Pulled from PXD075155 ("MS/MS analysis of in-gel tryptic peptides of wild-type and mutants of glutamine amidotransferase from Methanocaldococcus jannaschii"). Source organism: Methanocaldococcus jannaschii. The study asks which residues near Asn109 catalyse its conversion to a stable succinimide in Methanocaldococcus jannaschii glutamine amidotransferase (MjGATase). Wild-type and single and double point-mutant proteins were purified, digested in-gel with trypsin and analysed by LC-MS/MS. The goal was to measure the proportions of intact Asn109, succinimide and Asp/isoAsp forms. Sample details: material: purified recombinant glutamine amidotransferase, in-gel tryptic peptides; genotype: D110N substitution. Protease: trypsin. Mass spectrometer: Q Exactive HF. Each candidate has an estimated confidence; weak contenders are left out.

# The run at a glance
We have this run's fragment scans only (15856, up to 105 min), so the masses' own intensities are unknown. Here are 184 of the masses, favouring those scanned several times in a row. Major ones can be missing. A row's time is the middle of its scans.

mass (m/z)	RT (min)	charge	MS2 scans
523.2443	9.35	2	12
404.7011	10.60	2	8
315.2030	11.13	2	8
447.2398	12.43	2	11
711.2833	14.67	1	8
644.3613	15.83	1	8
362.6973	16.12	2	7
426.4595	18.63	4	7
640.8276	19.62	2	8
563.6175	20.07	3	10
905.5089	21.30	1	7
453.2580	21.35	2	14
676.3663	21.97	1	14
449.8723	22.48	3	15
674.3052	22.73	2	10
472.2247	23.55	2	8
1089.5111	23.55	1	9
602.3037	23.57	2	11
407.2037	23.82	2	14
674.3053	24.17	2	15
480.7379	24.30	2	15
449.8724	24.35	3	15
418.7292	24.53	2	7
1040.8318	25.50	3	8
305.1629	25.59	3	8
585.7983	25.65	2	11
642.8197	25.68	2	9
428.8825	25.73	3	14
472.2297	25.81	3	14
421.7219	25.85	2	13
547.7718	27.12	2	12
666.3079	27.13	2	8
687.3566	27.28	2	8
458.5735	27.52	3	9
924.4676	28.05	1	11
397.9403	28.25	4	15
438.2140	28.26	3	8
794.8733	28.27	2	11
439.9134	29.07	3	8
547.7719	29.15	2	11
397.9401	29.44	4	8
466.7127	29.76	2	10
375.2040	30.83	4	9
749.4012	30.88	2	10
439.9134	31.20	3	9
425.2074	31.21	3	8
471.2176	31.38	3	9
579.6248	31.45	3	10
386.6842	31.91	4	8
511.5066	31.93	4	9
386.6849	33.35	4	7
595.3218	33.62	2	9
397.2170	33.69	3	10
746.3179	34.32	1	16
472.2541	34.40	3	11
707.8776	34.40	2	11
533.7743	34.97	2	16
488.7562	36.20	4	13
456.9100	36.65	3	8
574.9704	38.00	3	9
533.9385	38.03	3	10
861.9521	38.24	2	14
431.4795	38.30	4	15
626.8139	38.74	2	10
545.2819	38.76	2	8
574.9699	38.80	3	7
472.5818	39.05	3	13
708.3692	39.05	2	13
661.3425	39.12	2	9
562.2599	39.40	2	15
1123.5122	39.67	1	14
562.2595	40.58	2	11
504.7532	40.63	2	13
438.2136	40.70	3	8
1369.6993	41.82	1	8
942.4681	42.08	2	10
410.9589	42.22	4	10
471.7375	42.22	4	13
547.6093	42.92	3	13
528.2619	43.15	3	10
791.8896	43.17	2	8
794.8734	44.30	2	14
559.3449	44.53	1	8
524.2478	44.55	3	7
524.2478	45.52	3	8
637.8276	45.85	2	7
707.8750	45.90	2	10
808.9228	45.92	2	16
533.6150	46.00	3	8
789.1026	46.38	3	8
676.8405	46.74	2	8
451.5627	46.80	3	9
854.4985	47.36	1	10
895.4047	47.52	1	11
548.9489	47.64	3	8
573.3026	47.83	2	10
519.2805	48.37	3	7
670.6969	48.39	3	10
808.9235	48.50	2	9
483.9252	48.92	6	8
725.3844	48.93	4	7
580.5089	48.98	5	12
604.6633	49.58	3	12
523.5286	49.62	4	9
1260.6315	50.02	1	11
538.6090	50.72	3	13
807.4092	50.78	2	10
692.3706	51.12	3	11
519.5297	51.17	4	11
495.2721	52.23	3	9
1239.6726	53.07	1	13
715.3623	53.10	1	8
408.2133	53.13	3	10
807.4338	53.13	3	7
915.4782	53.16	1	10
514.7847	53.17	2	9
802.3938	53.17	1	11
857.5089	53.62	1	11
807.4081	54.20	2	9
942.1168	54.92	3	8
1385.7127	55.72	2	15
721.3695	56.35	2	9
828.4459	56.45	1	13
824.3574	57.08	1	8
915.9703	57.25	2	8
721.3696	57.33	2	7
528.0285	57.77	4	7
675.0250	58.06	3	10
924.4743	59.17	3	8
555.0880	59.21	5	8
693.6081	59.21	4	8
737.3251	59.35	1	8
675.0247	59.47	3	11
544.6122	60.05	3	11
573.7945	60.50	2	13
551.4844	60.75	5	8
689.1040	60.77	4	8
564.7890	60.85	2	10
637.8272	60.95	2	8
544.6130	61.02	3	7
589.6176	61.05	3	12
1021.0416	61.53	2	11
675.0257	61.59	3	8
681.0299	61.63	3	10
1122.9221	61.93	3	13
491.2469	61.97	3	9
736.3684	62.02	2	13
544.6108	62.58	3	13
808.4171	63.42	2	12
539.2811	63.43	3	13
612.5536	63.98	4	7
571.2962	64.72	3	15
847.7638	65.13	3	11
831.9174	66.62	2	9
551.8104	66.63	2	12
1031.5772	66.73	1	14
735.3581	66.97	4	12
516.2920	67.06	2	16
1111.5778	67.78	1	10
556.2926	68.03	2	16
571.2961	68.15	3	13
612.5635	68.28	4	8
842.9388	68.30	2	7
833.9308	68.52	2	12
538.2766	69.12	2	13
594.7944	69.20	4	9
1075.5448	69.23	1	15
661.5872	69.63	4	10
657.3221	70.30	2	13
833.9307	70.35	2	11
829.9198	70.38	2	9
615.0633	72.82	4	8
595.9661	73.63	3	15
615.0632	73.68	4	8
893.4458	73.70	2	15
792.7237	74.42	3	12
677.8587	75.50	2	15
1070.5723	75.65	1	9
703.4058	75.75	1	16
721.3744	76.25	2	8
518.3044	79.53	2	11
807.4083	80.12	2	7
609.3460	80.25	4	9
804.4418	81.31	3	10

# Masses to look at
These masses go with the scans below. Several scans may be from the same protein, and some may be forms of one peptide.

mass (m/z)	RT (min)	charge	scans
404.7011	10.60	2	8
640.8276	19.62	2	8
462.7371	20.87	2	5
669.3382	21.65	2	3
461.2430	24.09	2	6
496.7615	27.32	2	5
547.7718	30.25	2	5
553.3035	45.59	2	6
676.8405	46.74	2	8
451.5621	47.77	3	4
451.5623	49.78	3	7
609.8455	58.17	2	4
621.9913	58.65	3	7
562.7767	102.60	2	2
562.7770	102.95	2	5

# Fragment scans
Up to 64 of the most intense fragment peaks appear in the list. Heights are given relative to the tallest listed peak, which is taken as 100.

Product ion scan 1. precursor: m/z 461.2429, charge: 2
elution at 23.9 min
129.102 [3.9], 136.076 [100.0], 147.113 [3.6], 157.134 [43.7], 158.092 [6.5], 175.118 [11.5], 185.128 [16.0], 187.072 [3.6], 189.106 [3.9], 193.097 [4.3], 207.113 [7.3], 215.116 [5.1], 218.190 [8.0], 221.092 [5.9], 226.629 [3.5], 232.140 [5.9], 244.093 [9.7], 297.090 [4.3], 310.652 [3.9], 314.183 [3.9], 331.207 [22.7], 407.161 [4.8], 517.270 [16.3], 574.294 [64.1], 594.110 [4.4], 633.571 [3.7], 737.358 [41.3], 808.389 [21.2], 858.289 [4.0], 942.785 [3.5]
Leading candidate: LAYGGEVGR
Probability: 0.99
Source protein: GMP synthase [glutamine-hydrolyzing] subunit A (guaAA, Q58970)
Fragment annotation: 175.118 y1 | 232.140 y2 | 331.207 y3 | 517.270 y5 | 574.294 y6 | 737.358 y7 | 808.389 y8 | 185.128 b2 | 158.092 y1-17 | 215.116 y2-17 | 314.183 y3-17 | 157.134 a2 | 187.072 int GE | 193.097 int YG-28 | 221.092 int YG | 244.093 int GGE | 136.076 Imm-Y

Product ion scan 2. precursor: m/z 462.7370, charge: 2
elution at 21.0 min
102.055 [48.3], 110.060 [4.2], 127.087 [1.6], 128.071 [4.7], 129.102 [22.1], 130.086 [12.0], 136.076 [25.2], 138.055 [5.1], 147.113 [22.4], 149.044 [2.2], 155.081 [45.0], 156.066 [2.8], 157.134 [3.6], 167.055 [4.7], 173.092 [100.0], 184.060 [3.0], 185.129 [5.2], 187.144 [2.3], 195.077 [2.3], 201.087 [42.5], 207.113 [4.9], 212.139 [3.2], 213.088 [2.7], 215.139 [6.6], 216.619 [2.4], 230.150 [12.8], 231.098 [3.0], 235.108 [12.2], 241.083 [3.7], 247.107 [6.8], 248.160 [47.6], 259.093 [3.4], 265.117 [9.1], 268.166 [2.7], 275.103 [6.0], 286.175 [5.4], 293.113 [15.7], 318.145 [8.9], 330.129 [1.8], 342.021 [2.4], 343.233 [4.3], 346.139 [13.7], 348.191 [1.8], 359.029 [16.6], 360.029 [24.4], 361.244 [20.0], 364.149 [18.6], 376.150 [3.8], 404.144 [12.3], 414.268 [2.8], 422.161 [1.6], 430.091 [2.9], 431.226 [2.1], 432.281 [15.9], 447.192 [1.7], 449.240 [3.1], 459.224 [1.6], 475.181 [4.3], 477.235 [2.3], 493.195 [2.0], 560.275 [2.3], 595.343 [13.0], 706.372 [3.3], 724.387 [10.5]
Leading candidate: AEEYALTK
Probability: 0.99
Source protein: GMP synthase [glutamine-hydrolyzing] subunit A (guaAA, Q58970)
Fragment annotation: 147.113 y1 | 248.160 y2 | 361.244 y3 | 432.281 y4 | 595.343 y5 | 724.387 y6 | 201.087 b2 | 330.129 b3 | 493.195 b4 | 129.102 y1-18 | 130.086 y1-17 | 230.150 y2-18 | 343.233 y3-18 | 414.268 y4-18 | 706.372 y6-18 | 475.181 b4-18 | 173.092 a2 | 157.134 int AL-28 | 185.129 int AL | 187.144 int LT-28 | 207.113 int YA-28 | 215.139 int LT | 231.098 int EE-28 | 235.108 int YA | 241.083 int EE-18 | 259.093 int EE | 265.117 int EY-28 | 268.166 int ALT-18 | 275.103 int EY-18 | 286.175 int ALT | 293.113 int EY | 346.139 int EYA-18 | 348.191 int YAL | 364.149 int EYA | 449.240 int YALT | 477.235 int EYAL | 102.055 Imm-E | 136.076 Imm-Y

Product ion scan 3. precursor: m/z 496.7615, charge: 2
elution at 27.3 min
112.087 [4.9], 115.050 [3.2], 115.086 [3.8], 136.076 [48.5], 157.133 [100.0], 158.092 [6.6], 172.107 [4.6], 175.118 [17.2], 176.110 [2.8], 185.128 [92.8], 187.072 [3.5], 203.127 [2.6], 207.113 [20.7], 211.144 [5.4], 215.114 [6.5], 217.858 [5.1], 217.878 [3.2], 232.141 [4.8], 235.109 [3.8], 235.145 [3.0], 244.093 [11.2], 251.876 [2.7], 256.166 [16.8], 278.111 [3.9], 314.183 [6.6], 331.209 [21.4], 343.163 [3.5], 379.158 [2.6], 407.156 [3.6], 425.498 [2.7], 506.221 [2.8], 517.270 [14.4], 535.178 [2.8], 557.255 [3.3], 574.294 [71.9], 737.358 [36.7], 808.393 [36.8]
Compared with scan 1, the neutral mass is about 71.04 Da heavier. Shared peaks include scan 1's y1, y2, y3, y5, y6, y7 and y8. Shifted by that mass: that scan's b2 to 256.166 (b3 here).
Leading candidate: ALAYGGEVGR
Probability: 0.99
Source protein: GMP synthase [glutamine-hydrolyzing] subunit A (guaAA, Q58970)
Fragment annotation: 175.118 y1 | 232.141 y2 | 331.209 y3 | 517.270 y5 | 574.294 y6 | 737.358 y7 | 808.393 y8 | 185.128 b2 | 256.166 b3 | 158.092 y1-17 | 215.114 y2-17 | 314.183 y3-17 | 157.133 a2 | 115.050 int GG | 187.072 int GE | 207.113 int AY-28 | 235.109 int AY | 244.093 int GGE | 278.111 int YGG | 343.163 int GGEV | 407.156 int YGGE | 112.087 Imm-R-17 | 136.076 Imm-Y

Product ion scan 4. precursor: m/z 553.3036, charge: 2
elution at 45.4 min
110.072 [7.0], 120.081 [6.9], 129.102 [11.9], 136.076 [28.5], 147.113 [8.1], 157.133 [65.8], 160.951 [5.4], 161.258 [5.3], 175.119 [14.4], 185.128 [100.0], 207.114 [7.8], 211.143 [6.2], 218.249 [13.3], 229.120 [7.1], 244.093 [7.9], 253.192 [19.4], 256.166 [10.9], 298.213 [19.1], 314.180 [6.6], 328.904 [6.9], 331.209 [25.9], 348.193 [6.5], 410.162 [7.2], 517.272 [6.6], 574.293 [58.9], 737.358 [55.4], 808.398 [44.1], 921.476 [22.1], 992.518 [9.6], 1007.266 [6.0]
Against scan 3, this peptide measures about 113.08 Da heavier. Recurring here: that scan's y1, y3, y5, y6, y7 and y8. Shifted by that mass: that scan's b2 to 298.213 (b3 here).
Leading candidate: IALAYGGEVGR
Probability: 0.99
Source protein: GMP synthase [glutamine-hydrolyzing] subunit A (guaAA, Q58970)
Fragment annotation: 175.119 y1 | 331.209 y3 | 517.272 y5 | 574.293 y6 | 737.358 y7 | 808.398 y8 | 921.476 y9 | 992.518 y10 | 185.128 b2 | 298.213 b3 | 314.180 y3-17 | 157.133 a2 | 229.120 int EV | 244.093 int GGE | 256.166 int ALA | 348.193 int LAY | 136.076 Imm-Y

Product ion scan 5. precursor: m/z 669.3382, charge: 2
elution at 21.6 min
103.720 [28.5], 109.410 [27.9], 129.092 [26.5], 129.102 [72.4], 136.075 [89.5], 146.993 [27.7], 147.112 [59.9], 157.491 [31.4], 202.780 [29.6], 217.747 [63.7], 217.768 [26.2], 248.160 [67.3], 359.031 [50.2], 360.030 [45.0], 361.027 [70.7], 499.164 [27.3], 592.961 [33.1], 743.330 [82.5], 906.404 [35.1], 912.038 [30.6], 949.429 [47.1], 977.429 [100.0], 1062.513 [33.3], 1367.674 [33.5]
Relative to scan 2, this peptide measures about 413.20 Da heavier. Recurring here: scan 2's y1 and y2. Shifted by that mass: that scan's b3 to 743.330 (b7 here).
Leading candidate: GRAEAEEYALTK
Probability: 0.90
Source protein: GMP synthase [glutamine-hydrolyzing] subunit A (guaAA, Q58970)
Fragment annotation: 147.112 y1 | 248.160 y2 | 743.330 b7 | 977.429 b9 | 129.102 y1-18 | 949.429 a9 | 136.075 Imm-Y

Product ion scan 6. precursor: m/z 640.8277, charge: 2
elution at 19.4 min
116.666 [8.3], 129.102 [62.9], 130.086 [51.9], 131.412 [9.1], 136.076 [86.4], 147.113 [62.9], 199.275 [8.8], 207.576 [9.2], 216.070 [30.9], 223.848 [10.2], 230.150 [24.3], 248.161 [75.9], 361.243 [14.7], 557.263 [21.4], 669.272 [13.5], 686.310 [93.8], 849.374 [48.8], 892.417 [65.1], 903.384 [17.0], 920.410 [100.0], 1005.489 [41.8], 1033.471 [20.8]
Against scan 5, this peptide measures about 57.02 Da lighter. Recurring here: scan 5's y1 and y2. Moved by the same mass: that scan's b7 to 686.310 (b6 here), b9 to 920.410 (b8 here).
Leading candidate: RAEAEEYALTK
Probability: 0.99
Source protein: GMP synthase [glutamine-hydrolyzing] subunit A (guaAA, Q58970)
Fragment annotation: 147.113 y1 | 248.161 y2 | 361.243 y3 | 557.263 b5 | 686.310 b6 | 849.374 b7 | 920.410 b8 | 129.102 y1-18 | 130.086 y1-17 | 230.150 y2-18 | 903.384 b8-17 | 892.417 a8 | 136.076 Imm-Y

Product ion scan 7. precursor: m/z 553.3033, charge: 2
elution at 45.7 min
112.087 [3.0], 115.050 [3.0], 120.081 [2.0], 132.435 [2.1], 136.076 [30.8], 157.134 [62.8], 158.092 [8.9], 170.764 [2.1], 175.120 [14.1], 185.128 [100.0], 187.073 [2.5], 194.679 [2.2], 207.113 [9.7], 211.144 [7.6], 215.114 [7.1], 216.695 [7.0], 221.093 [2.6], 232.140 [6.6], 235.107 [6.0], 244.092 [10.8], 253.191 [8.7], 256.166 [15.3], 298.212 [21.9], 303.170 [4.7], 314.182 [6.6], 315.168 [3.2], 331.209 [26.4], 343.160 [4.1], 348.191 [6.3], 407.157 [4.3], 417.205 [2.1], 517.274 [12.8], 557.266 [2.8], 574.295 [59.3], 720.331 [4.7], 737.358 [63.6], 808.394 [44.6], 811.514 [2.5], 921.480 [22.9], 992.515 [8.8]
The same precursor as scan 4 and at about the same time. Recurring here: that scan's y1, y3, y5, y6, y7, y8, y9 and y10.
Leading candidate: IALAYGGEVGR
Probability: 0.99
Source protein: GMP synthase [glutamine-hydrolyzing] subunit A (guaAA, Q58970)
Fragment annotation: 175.120 y1 | 232.140 y2 | 331.209 y3 | 517.274 y5 | 574.295 y6 | 737.358 y7 | 808.394 y8 | 921.480 y9 | 992.515 y10 | 185.128 b2 | 298.212 b3 | 158.092 y1-17 | 215.114 y2-17 | 314.182 y3-17 | 557.266 y6-17 | 720.331 y7-17 | 157.134 a2 | 115.050 int GG | 187.073 int GE | 207.113 int AY-28 | 221.093 int YG | 235.107 int AY | 244.092 int GGE | 256.166 int ALA | 343.160 int GGEV | 348.191 int LAY | 407.157 int YGGE | 112.087 Imm-R-17 | 136.076 Imm-Y

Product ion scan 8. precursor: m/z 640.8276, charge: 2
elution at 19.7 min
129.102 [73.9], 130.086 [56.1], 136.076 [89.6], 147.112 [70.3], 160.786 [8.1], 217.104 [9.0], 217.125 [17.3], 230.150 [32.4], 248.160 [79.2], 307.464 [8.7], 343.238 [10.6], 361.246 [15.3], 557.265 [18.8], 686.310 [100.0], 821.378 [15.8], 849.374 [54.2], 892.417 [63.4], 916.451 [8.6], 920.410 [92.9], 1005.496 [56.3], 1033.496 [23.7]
The same precursor as scan 6 and at about the same time. Recurring here: that scan's b5, b6, b7, b8, y1, y2 and y3.
Leading candidate: RAEAEEYALTK
Probability: 0.99
Source protein: GMP synthase [glutamine-hydrolyzing] subunit A (guaAA, Q58970)
Fragment annotation: 147.112 y1 | 248.160 y2 | 361.246 y3 | 557.265 b5 | 686.310 b6 | 849.374 b7 | 920.410 b8 | 1033.496 b9 | 129.102 y1-18 | 130.086 y1-17 | 230.150 y2-18 | 343.238 y3-18 | 821.378 a7 | 892.417 a8 | 1005.496 a9 | 136.076 Imm-Y

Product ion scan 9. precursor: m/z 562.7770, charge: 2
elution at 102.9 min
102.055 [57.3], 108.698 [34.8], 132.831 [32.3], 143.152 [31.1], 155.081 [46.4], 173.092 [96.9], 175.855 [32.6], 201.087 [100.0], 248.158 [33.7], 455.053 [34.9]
Leading candidate: AEAEEYALTK
Probability: 0.50
Source protein: GMP synthase [glutamine-hydrolyzing] subunit A (guaAA, Q58970), if the peptide is right
Fragment annotation: 248.158 y2 | 201.087 b2 | 173.092 a2 | 102.055 Imm-E

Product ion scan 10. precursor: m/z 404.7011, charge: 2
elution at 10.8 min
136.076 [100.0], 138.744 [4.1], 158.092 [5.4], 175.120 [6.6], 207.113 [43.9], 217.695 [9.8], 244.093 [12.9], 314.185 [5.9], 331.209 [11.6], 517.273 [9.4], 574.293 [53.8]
Relative to scan 1, this peptide measures about 113.08 Da lighter. Recurring here: scan 1's y1, y3, y5 and y6.
Leading candidate: AYGGEVGR
Probability: 0.99
Source protein: GMP synthase [glutamine-hydrolyzing] subunit A (guaAA, Q58970)
Fragment annotation: 175.120 y1 | 331.209 y3 | 517.273 y5 | 574.293 y6 | 158.092 y1-17 | 314.185 y3-17 | 207.113 a2 | 244.093 int GGE | 136.076 Imm-Y

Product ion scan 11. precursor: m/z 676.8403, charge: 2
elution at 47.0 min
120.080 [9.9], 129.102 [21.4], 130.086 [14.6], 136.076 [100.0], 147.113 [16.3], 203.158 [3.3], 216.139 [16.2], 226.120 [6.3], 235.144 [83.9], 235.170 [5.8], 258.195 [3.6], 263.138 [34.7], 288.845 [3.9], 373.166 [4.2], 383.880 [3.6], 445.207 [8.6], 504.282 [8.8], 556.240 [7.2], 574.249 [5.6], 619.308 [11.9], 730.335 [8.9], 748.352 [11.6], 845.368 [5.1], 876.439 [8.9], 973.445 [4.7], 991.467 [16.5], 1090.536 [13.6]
Leading candidate: VYVDKEN[Ammonia-loss]DLFK
Probability: 0.70
Source protein: GMP synthase [glutamine-hydrolyzing] subunit A (guaAA, Q58970), if the peptide is right
Fragment annotation: 147.113 y1 | 619.308 y5 | 748.352 y6 | 876.439 y7 | 991.467 y8 | 1090.536 y9 | 263.138 b2 | 129.102 y1-18 | 130.086 y1-17 | 504.282 y4-18 | 730.335 y6-18 | 973.445 y8-18 | 235.144 a2 | 120.080 Imm-F | 136.076 Imm-Y

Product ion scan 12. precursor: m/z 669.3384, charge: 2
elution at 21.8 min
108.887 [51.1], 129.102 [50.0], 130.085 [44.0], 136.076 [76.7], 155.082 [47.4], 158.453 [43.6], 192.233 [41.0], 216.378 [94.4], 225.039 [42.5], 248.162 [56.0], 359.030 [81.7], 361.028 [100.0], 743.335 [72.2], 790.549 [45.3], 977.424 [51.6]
The same precursor as scan 5 and at about the same time. Shared peaks include that scan's b7, b9 and y2.
Leading candidate: GRAEAEEYALTK
Probability: 0.90
Source protein: GMP synthase [glutamine-hydrolyzing] subunit A (guaAA, Q58970)
Fragment annotation: 248.162 y2 | 743.335 b7 | 977.424 b9 | 129.102 y1-18 | 130.085 y1-17 | 136.076 Imm-Y

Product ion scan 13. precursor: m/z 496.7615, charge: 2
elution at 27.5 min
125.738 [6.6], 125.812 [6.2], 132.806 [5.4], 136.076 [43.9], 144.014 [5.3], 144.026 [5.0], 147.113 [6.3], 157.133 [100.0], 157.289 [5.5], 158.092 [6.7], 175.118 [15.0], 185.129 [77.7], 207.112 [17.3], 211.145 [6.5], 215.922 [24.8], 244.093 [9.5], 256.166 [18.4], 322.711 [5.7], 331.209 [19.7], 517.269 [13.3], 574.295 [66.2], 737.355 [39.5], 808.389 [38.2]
The same precursor as scan 3 and at about the same time. The peaks in common include scan 3's b2, b3, y1, y3, y5, y6, y7 and y8.
Leading candidate: ALAYGGEVGR
Probability: 0.99
Source protein: GMP synthase [glutamine-hydrolyzing] subunit A (guaAA, Q58970)
Fragment annotation: 175.118 y1 | 331.209 y3 | 517.269 y5 | 574.295 y6 | 737.355 y7 | 808.389 y8 | 185.129 b2 | 256.166 b3 | 158.092 y1-17 | 157.133 a2 | 244.093 int GGE | 136.076 Imm-Y

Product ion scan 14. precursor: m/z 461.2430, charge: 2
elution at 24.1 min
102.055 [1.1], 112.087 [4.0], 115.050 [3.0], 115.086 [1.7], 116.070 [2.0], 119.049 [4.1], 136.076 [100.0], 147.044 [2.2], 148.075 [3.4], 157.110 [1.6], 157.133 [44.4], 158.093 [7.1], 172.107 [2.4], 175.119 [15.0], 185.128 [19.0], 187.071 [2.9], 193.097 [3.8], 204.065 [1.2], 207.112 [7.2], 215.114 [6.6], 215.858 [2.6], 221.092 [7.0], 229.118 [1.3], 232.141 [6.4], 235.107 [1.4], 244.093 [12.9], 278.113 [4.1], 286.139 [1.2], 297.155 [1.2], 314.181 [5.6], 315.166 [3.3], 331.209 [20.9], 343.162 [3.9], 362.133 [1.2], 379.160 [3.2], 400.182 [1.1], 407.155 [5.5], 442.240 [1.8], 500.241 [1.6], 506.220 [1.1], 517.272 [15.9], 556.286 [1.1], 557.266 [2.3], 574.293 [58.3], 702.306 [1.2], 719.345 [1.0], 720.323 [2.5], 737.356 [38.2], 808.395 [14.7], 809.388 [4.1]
The same precursor as scan 1 and at about the same time. Shared peaks include scan 1's b2, y1, y2, y3, y5, y6, y7 and y8.
Leading candidate: LAYGGEVGR
Probability: 0.99
Source protein: GMP synthase [glutamine-hydrolyzing] subunit A (guaAA, Q58970)
Fragment annotation: 175.119 y1 | 232.141 y2 | 331.209 y3 | 517.272 y5 | 574.293 y6 | 737.356 y7 | 808.395 y8 | 185.128 b2 | 158.093 y1-17 | 215.114 y2-17 | 314.181 y3-17 | 442.240 y4-18 | 500.241 y5-17 | 556.286 y6-18 | 557.266 y6-17 | 719.345 y7-18 | 720.323 y7-17 | 157.133 a2 | 115.050 int GG | 187.071 int GE | 193.097 int YG-28 | 207.112 int AY-28 | 221.092 int YG | 229.118 int EV | 235.107 int AY | 244.093 int GGE | 278.113 int YGG | 286.139 int GEV | 343.162 int GGEV | 407.155 int YGGE | 102.055 Imm-E | 112.087 Imm-R-17 | 136.076 Imm-Y

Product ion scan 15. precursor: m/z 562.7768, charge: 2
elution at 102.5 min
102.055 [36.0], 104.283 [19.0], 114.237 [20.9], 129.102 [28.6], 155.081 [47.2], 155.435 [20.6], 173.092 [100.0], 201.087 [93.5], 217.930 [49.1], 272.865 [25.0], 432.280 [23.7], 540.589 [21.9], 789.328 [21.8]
Leading candidate: AEAEEYALTK
Probability: 0.60
Source protein: GMP synthase [glutamine-hydrolyzing] subunit A (guaAA, Q58970), if the peptide is right
Fragment annotation: 432.280 y4 | 201.087 b2 | 129.102 y1-18 | 173.092 a2 | 102.055 Imm-E

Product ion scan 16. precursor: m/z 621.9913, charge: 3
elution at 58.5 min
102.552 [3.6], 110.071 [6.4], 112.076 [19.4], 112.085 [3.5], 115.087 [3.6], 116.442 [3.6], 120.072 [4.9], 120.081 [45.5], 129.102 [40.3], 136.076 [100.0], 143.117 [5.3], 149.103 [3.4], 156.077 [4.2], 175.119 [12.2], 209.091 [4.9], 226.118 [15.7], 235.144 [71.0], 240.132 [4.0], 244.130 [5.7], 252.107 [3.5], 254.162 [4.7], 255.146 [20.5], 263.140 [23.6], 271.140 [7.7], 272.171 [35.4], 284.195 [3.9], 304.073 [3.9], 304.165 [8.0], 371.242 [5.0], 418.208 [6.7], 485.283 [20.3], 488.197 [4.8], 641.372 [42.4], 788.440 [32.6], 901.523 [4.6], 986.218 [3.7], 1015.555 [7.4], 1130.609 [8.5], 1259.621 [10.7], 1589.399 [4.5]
Leading candidate: VYVDKENDLFK[Formyl]NVPR
Probability: 0.90
Source protein: GMP synthase [glutamine-hydrolyzing] subunit A (guaAA, Q58970)
Fragment annotation: 175.119 y1 | 272.171 y2 | 371.242 y3 | 485.283 y4 | 641.372 y5 | 788.440 y6 | 901.523 y7 | 1259.621 y10 | 263.140 b2 | 254.162 y2-18 | 255.146 y2-17 | 235.144 a2 | 244.130 int DK | 271.140 int K[Formyl]N | 304.165 int FK[Formyl] | 418.208 int FK[Formyl]N | 120.081 Imm-F | 136.076 Imm-Y

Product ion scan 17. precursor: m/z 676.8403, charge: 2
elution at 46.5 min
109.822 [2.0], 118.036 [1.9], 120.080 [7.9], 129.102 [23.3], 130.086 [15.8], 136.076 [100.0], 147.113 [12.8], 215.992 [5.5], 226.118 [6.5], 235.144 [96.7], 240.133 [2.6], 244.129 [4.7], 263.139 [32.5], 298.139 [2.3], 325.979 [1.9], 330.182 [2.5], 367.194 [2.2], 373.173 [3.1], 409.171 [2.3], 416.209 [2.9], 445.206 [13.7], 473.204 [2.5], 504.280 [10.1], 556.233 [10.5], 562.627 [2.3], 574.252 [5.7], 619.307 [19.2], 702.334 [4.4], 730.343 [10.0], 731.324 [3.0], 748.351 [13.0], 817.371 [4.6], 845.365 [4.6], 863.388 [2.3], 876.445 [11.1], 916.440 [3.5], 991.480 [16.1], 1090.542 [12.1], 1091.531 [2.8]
Leading candidate: VYVDKEN[Ammonia-loss]DLFK
Probability: 0.70
Source protein: GMP synthase [glutamine-hydrolyzing] subunit A (guaAA, Q58970), if the peptide is right
Fragment annotation: 147.113 y1 | 619.307 y5 | 748.351 y6 | 876.445 y7 | 991.480 y8 | 1090.542 y9 | 263.139 b2 | 129.102 y1-18 | 130.086 y1-17 | 504.280 y4-18 | 730.343 y6-18 | 731.324 y6-17 | 235.144 a2 | 244.129 int DK | 373.173 int DKE | 473.204 int N[Ammonia-loss]DLF | 120.080 Imm-F | 136.076 Imm-Y

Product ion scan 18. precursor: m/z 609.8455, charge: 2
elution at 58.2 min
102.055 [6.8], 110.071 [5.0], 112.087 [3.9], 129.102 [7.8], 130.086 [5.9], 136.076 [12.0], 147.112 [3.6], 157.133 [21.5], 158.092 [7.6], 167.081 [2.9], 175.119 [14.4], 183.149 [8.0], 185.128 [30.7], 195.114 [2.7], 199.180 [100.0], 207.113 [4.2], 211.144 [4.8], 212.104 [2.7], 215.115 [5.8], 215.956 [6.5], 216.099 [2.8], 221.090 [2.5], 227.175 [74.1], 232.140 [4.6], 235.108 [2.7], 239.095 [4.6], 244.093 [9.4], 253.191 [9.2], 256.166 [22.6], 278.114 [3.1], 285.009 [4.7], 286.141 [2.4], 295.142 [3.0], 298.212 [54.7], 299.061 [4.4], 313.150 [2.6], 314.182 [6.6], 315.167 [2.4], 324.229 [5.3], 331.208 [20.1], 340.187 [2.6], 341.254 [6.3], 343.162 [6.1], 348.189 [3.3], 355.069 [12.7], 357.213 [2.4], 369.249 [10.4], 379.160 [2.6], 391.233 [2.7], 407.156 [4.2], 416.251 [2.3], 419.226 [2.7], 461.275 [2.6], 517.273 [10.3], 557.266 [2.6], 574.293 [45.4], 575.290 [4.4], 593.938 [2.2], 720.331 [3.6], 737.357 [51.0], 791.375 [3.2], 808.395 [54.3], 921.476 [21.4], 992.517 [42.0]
Compared with scan 4, this peptide measures about 113.08 Da heavier. The peaks in common include scan 4's y1, y3, y5, y6, y7, y8, y9 and y10. Shifted by that mass: scan 4's b2 to 298.212 (b3 here).
Leading candidate: LIALAYGGEVGR
Probability: 0.99
Source protein: GMP synthase [glutamine-hydrolyzing] subunit A (guaAA, Q58970)
Fragment annotation: 175.119 y1 | 232.140 y2 | 331.208 y3 | 517.273 y5 | 574.293 y6 | 737.357 y7 | 808.395 y8 | 921.476 y9 | 992.517 y10 | 227.175 b2 | 298.212 b3 | 158.092 y1-17 | 215.115 y2-17 | 314.182 y3-17 | 557.266 y6-17 | 720.331 y7-17 | 791.375 y8-17 | 199.180 a2 | 157.133 int IA-28 | 185.128 int IA | 207.113 int AY-28 | 221.090 int YG | 235.108 int AY | 244.093 int GGE | 256.166 int ALA | 278.114 int YGG | 286.141 int GEV | 343.162 int GGEV | 348.189 int LAY | 369.249 int IALA | 407.156 int YGGE | 419.226 int ALAY | 102.055 Imm-E | 112.087 Imm-R-17 | 136.076 Imm-Y

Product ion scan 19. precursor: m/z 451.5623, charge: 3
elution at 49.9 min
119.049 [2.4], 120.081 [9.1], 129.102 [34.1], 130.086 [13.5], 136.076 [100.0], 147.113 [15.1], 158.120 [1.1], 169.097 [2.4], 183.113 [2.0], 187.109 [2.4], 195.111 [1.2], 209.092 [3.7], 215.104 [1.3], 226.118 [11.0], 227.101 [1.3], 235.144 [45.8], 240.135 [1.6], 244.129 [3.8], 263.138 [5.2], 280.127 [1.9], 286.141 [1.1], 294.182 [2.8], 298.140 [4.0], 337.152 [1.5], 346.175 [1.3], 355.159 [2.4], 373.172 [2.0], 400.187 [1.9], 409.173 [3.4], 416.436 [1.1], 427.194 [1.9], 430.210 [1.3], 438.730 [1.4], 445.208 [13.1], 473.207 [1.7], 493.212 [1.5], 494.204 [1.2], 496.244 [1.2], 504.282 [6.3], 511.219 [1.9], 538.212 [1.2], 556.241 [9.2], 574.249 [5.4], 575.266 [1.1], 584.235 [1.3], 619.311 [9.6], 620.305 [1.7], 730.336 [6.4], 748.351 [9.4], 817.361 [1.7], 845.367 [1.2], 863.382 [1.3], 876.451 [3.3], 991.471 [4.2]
Leading candidate: VYVDKEN[Ammonia-loss]DLFK
Probability: 0.75
Source protein: GMP synthase [glutamine-hydrolyzing] subunit A (guaAA, Q58970), if the peptide is right
Fragment annotation: 147.113 y1 | 294.182 y2 | 619.311 y5 | 748.351 y6 | 876.451 y7 | 438.730 y7^2 | 991.471 y8 | 496.244 y8^2 | 263.138 b2 | 129.102 y1-18 | 130.086 y1-17 | 504.282 y4-18 | 730.336 y6-18 | 430.210 y7-17^2 | 235.144 a2 | 187.109 int VD-28 | 215.104 int VD | 244.129 int DK | 337.152 int KEN[Ammonia-loss]-18 | 355.159 int KEN[Ammonia-loss] | 373.172 int DKE | 473.207 int N[Ammonia-loss]DLF | 120.081 Imm-F | 136.076 Imm-Y

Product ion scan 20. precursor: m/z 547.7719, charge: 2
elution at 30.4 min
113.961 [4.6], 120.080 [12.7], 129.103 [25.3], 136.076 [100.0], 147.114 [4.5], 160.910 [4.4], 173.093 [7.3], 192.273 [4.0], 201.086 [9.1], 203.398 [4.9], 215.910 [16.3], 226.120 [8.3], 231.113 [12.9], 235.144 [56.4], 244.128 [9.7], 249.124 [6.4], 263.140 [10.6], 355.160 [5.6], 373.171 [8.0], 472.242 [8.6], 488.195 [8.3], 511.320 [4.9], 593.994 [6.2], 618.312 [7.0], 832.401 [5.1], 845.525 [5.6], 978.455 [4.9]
Leading candidate: VYVDKENDL
Probability: 0.30
Source protein: GMP synthase [glutamine-hydrolyzing] subunit A (guaAA, Q58970), if the peptide is right
Fragment annotation: 618.312 y5 | 832.401 y7 | 263.140 b2 | 978.455 y8-17 | 235.144 a2 | 244.128 int DK | 355.160 int DKE-18 | 373.171 int DKE | 472.242 int VDKE | 136.076 Imm-Y

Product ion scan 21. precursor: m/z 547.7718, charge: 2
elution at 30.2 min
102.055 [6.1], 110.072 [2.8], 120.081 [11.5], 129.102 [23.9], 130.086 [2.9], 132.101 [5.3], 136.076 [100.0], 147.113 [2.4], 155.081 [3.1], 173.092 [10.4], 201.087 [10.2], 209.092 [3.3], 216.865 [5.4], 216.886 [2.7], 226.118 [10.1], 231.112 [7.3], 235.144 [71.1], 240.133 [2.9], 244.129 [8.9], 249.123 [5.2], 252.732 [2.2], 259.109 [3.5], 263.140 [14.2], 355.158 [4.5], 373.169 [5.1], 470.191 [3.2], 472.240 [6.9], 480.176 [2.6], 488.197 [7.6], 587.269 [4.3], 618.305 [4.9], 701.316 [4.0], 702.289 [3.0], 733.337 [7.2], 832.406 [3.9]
Leading candidate: VYVDKENDL
Probability: 0.75
Source protein: GMP synthase [glutamine-hydrolyzing] subunit A (guaAA, Q58970), if the peptide is right
Fragment annotation: 132.101 y1 | 618.305 y5 | 733.337 y6 | 832.406 y7 | 263.140 b2 | 235.144 a2 | 244.129 int DK | 373.169 int DKE | 472.240 int VDKE | 102.055 Imm-E | 136.076 Imm-Y

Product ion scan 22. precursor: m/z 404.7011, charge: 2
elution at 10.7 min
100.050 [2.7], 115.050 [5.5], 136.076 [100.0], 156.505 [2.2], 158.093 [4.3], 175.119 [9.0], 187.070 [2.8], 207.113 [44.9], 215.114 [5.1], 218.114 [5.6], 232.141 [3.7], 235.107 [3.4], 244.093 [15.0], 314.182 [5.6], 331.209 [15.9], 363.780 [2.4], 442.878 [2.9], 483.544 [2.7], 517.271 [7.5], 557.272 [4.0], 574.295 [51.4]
The same precursor as scan 10 and at about the same time. The peaks in common include scan 10's y1, y3, y5 and y6.
Leading candidate: AYGGEVGR
Probability: 0.99
Source protein: GMP synthase [glutamine-hydrolyzing] subunit A (guaAA, Q58970)
Fragment annotation: 175.119 y1 | 232.141 y2 | 331.209 y3 | 517.271 y5 | 574.295 y6 | 235.107 b2 | 158.093 y1-17 | 215.114 y2-17 | 314.182 y3-17 | 557.272 y6-17 | 207.113 a2 | 115.050 int GG | 187.070 int GE | 244.093 int GGE | 136.076 Imm-Y

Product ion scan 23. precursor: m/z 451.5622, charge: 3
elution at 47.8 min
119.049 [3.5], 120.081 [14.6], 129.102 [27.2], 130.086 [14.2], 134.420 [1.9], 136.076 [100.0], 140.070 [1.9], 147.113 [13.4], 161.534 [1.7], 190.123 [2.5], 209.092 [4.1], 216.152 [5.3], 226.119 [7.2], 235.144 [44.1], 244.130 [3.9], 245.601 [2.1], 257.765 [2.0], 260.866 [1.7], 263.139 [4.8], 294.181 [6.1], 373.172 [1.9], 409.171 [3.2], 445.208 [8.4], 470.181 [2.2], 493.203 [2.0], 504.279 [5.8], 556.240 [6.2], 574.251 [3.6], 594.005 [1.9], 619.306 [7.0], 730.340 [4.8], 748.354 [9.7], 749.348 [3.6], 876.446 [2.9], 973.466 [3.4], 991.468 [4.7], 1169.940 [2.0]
Leading candidate: VYVDKEN[Ammonia-loss]DLFK
Probability: 0.70
Source protein: GMP synthase [glutamine-hydrolyzing] subunit A (guaAA, Q58970), if the peptide is right
Fragment annotation: 147.113 y1 | 294.181 y2 | 619.306 y5 | 748.354 y6 | 876.446 y7 | 991.468 y8 | 263.139 b2 | 129.102 y1-18 | 130.086 y1-17 | 504.279 y4-18 | 730.340 y6-18 | 973.466 y8-18 | 235.144 a2 | 244.130 int DK | 373.172 int DKE | 120.081 Imm-F | 136.076 Imm-Y

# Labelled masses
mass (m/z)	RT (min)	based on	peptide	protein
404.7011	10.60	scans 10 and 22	AYGGEVGR	guaAA
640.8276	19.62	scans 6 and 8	RAEAEEYALTK	guaAA
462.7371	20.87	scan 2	AEEYALTK	guaAA
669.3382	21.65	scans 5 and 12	GRAEAEEYALTK	guaAA
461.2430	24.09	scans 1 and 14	LAYGGEVGR	guaAA
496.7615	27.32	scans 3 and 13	ALAYGGEVGR	guaAA
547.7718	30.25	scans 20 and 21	VYVDKENDL (uncertain)	guaAA, if the peptide is right
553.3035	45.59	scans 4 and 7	IALAYGGEVGR	guaAA
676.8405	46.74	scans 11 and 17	VYVDKEN[Ammonia-loss]DLFK (uncertain)	guaAA, if the peptide is right
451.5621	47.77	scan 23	VYVDKEN[Ammonia-loss]DLFK (uncertain)	guaAA, if the peptide is right
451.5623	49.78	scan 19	VYVDKEN[Ammonia-loss]DLFK (uncertain)	guaAA, if the peptide is right
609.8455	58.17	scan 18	LIALAYGGEVGR	guaAA
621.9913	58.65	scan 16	VYVDKENDLFK[Formyl]NVPR	guaAA
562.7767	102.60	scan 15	AEAEEYALTK (uncertain)	guaAA, if the peptide is right
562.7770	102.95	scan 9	AEAEEYALTK (uncertain)	guaAA, if the peptide is right

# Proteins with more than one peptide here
- Scans 1, 2, 3, 4, 5, 6, 7, 8, 10, 12, 13, 14, 16, 18 and 22: 9 peptides of GMP synthase [glutamine-hydrolyzing] subunit A (guaAA, Q58970). These scans cover residues 81-117 of its 188 residues. Scans 9, 11, 15, 17, 19, 20, 21 and 23 may belong here too.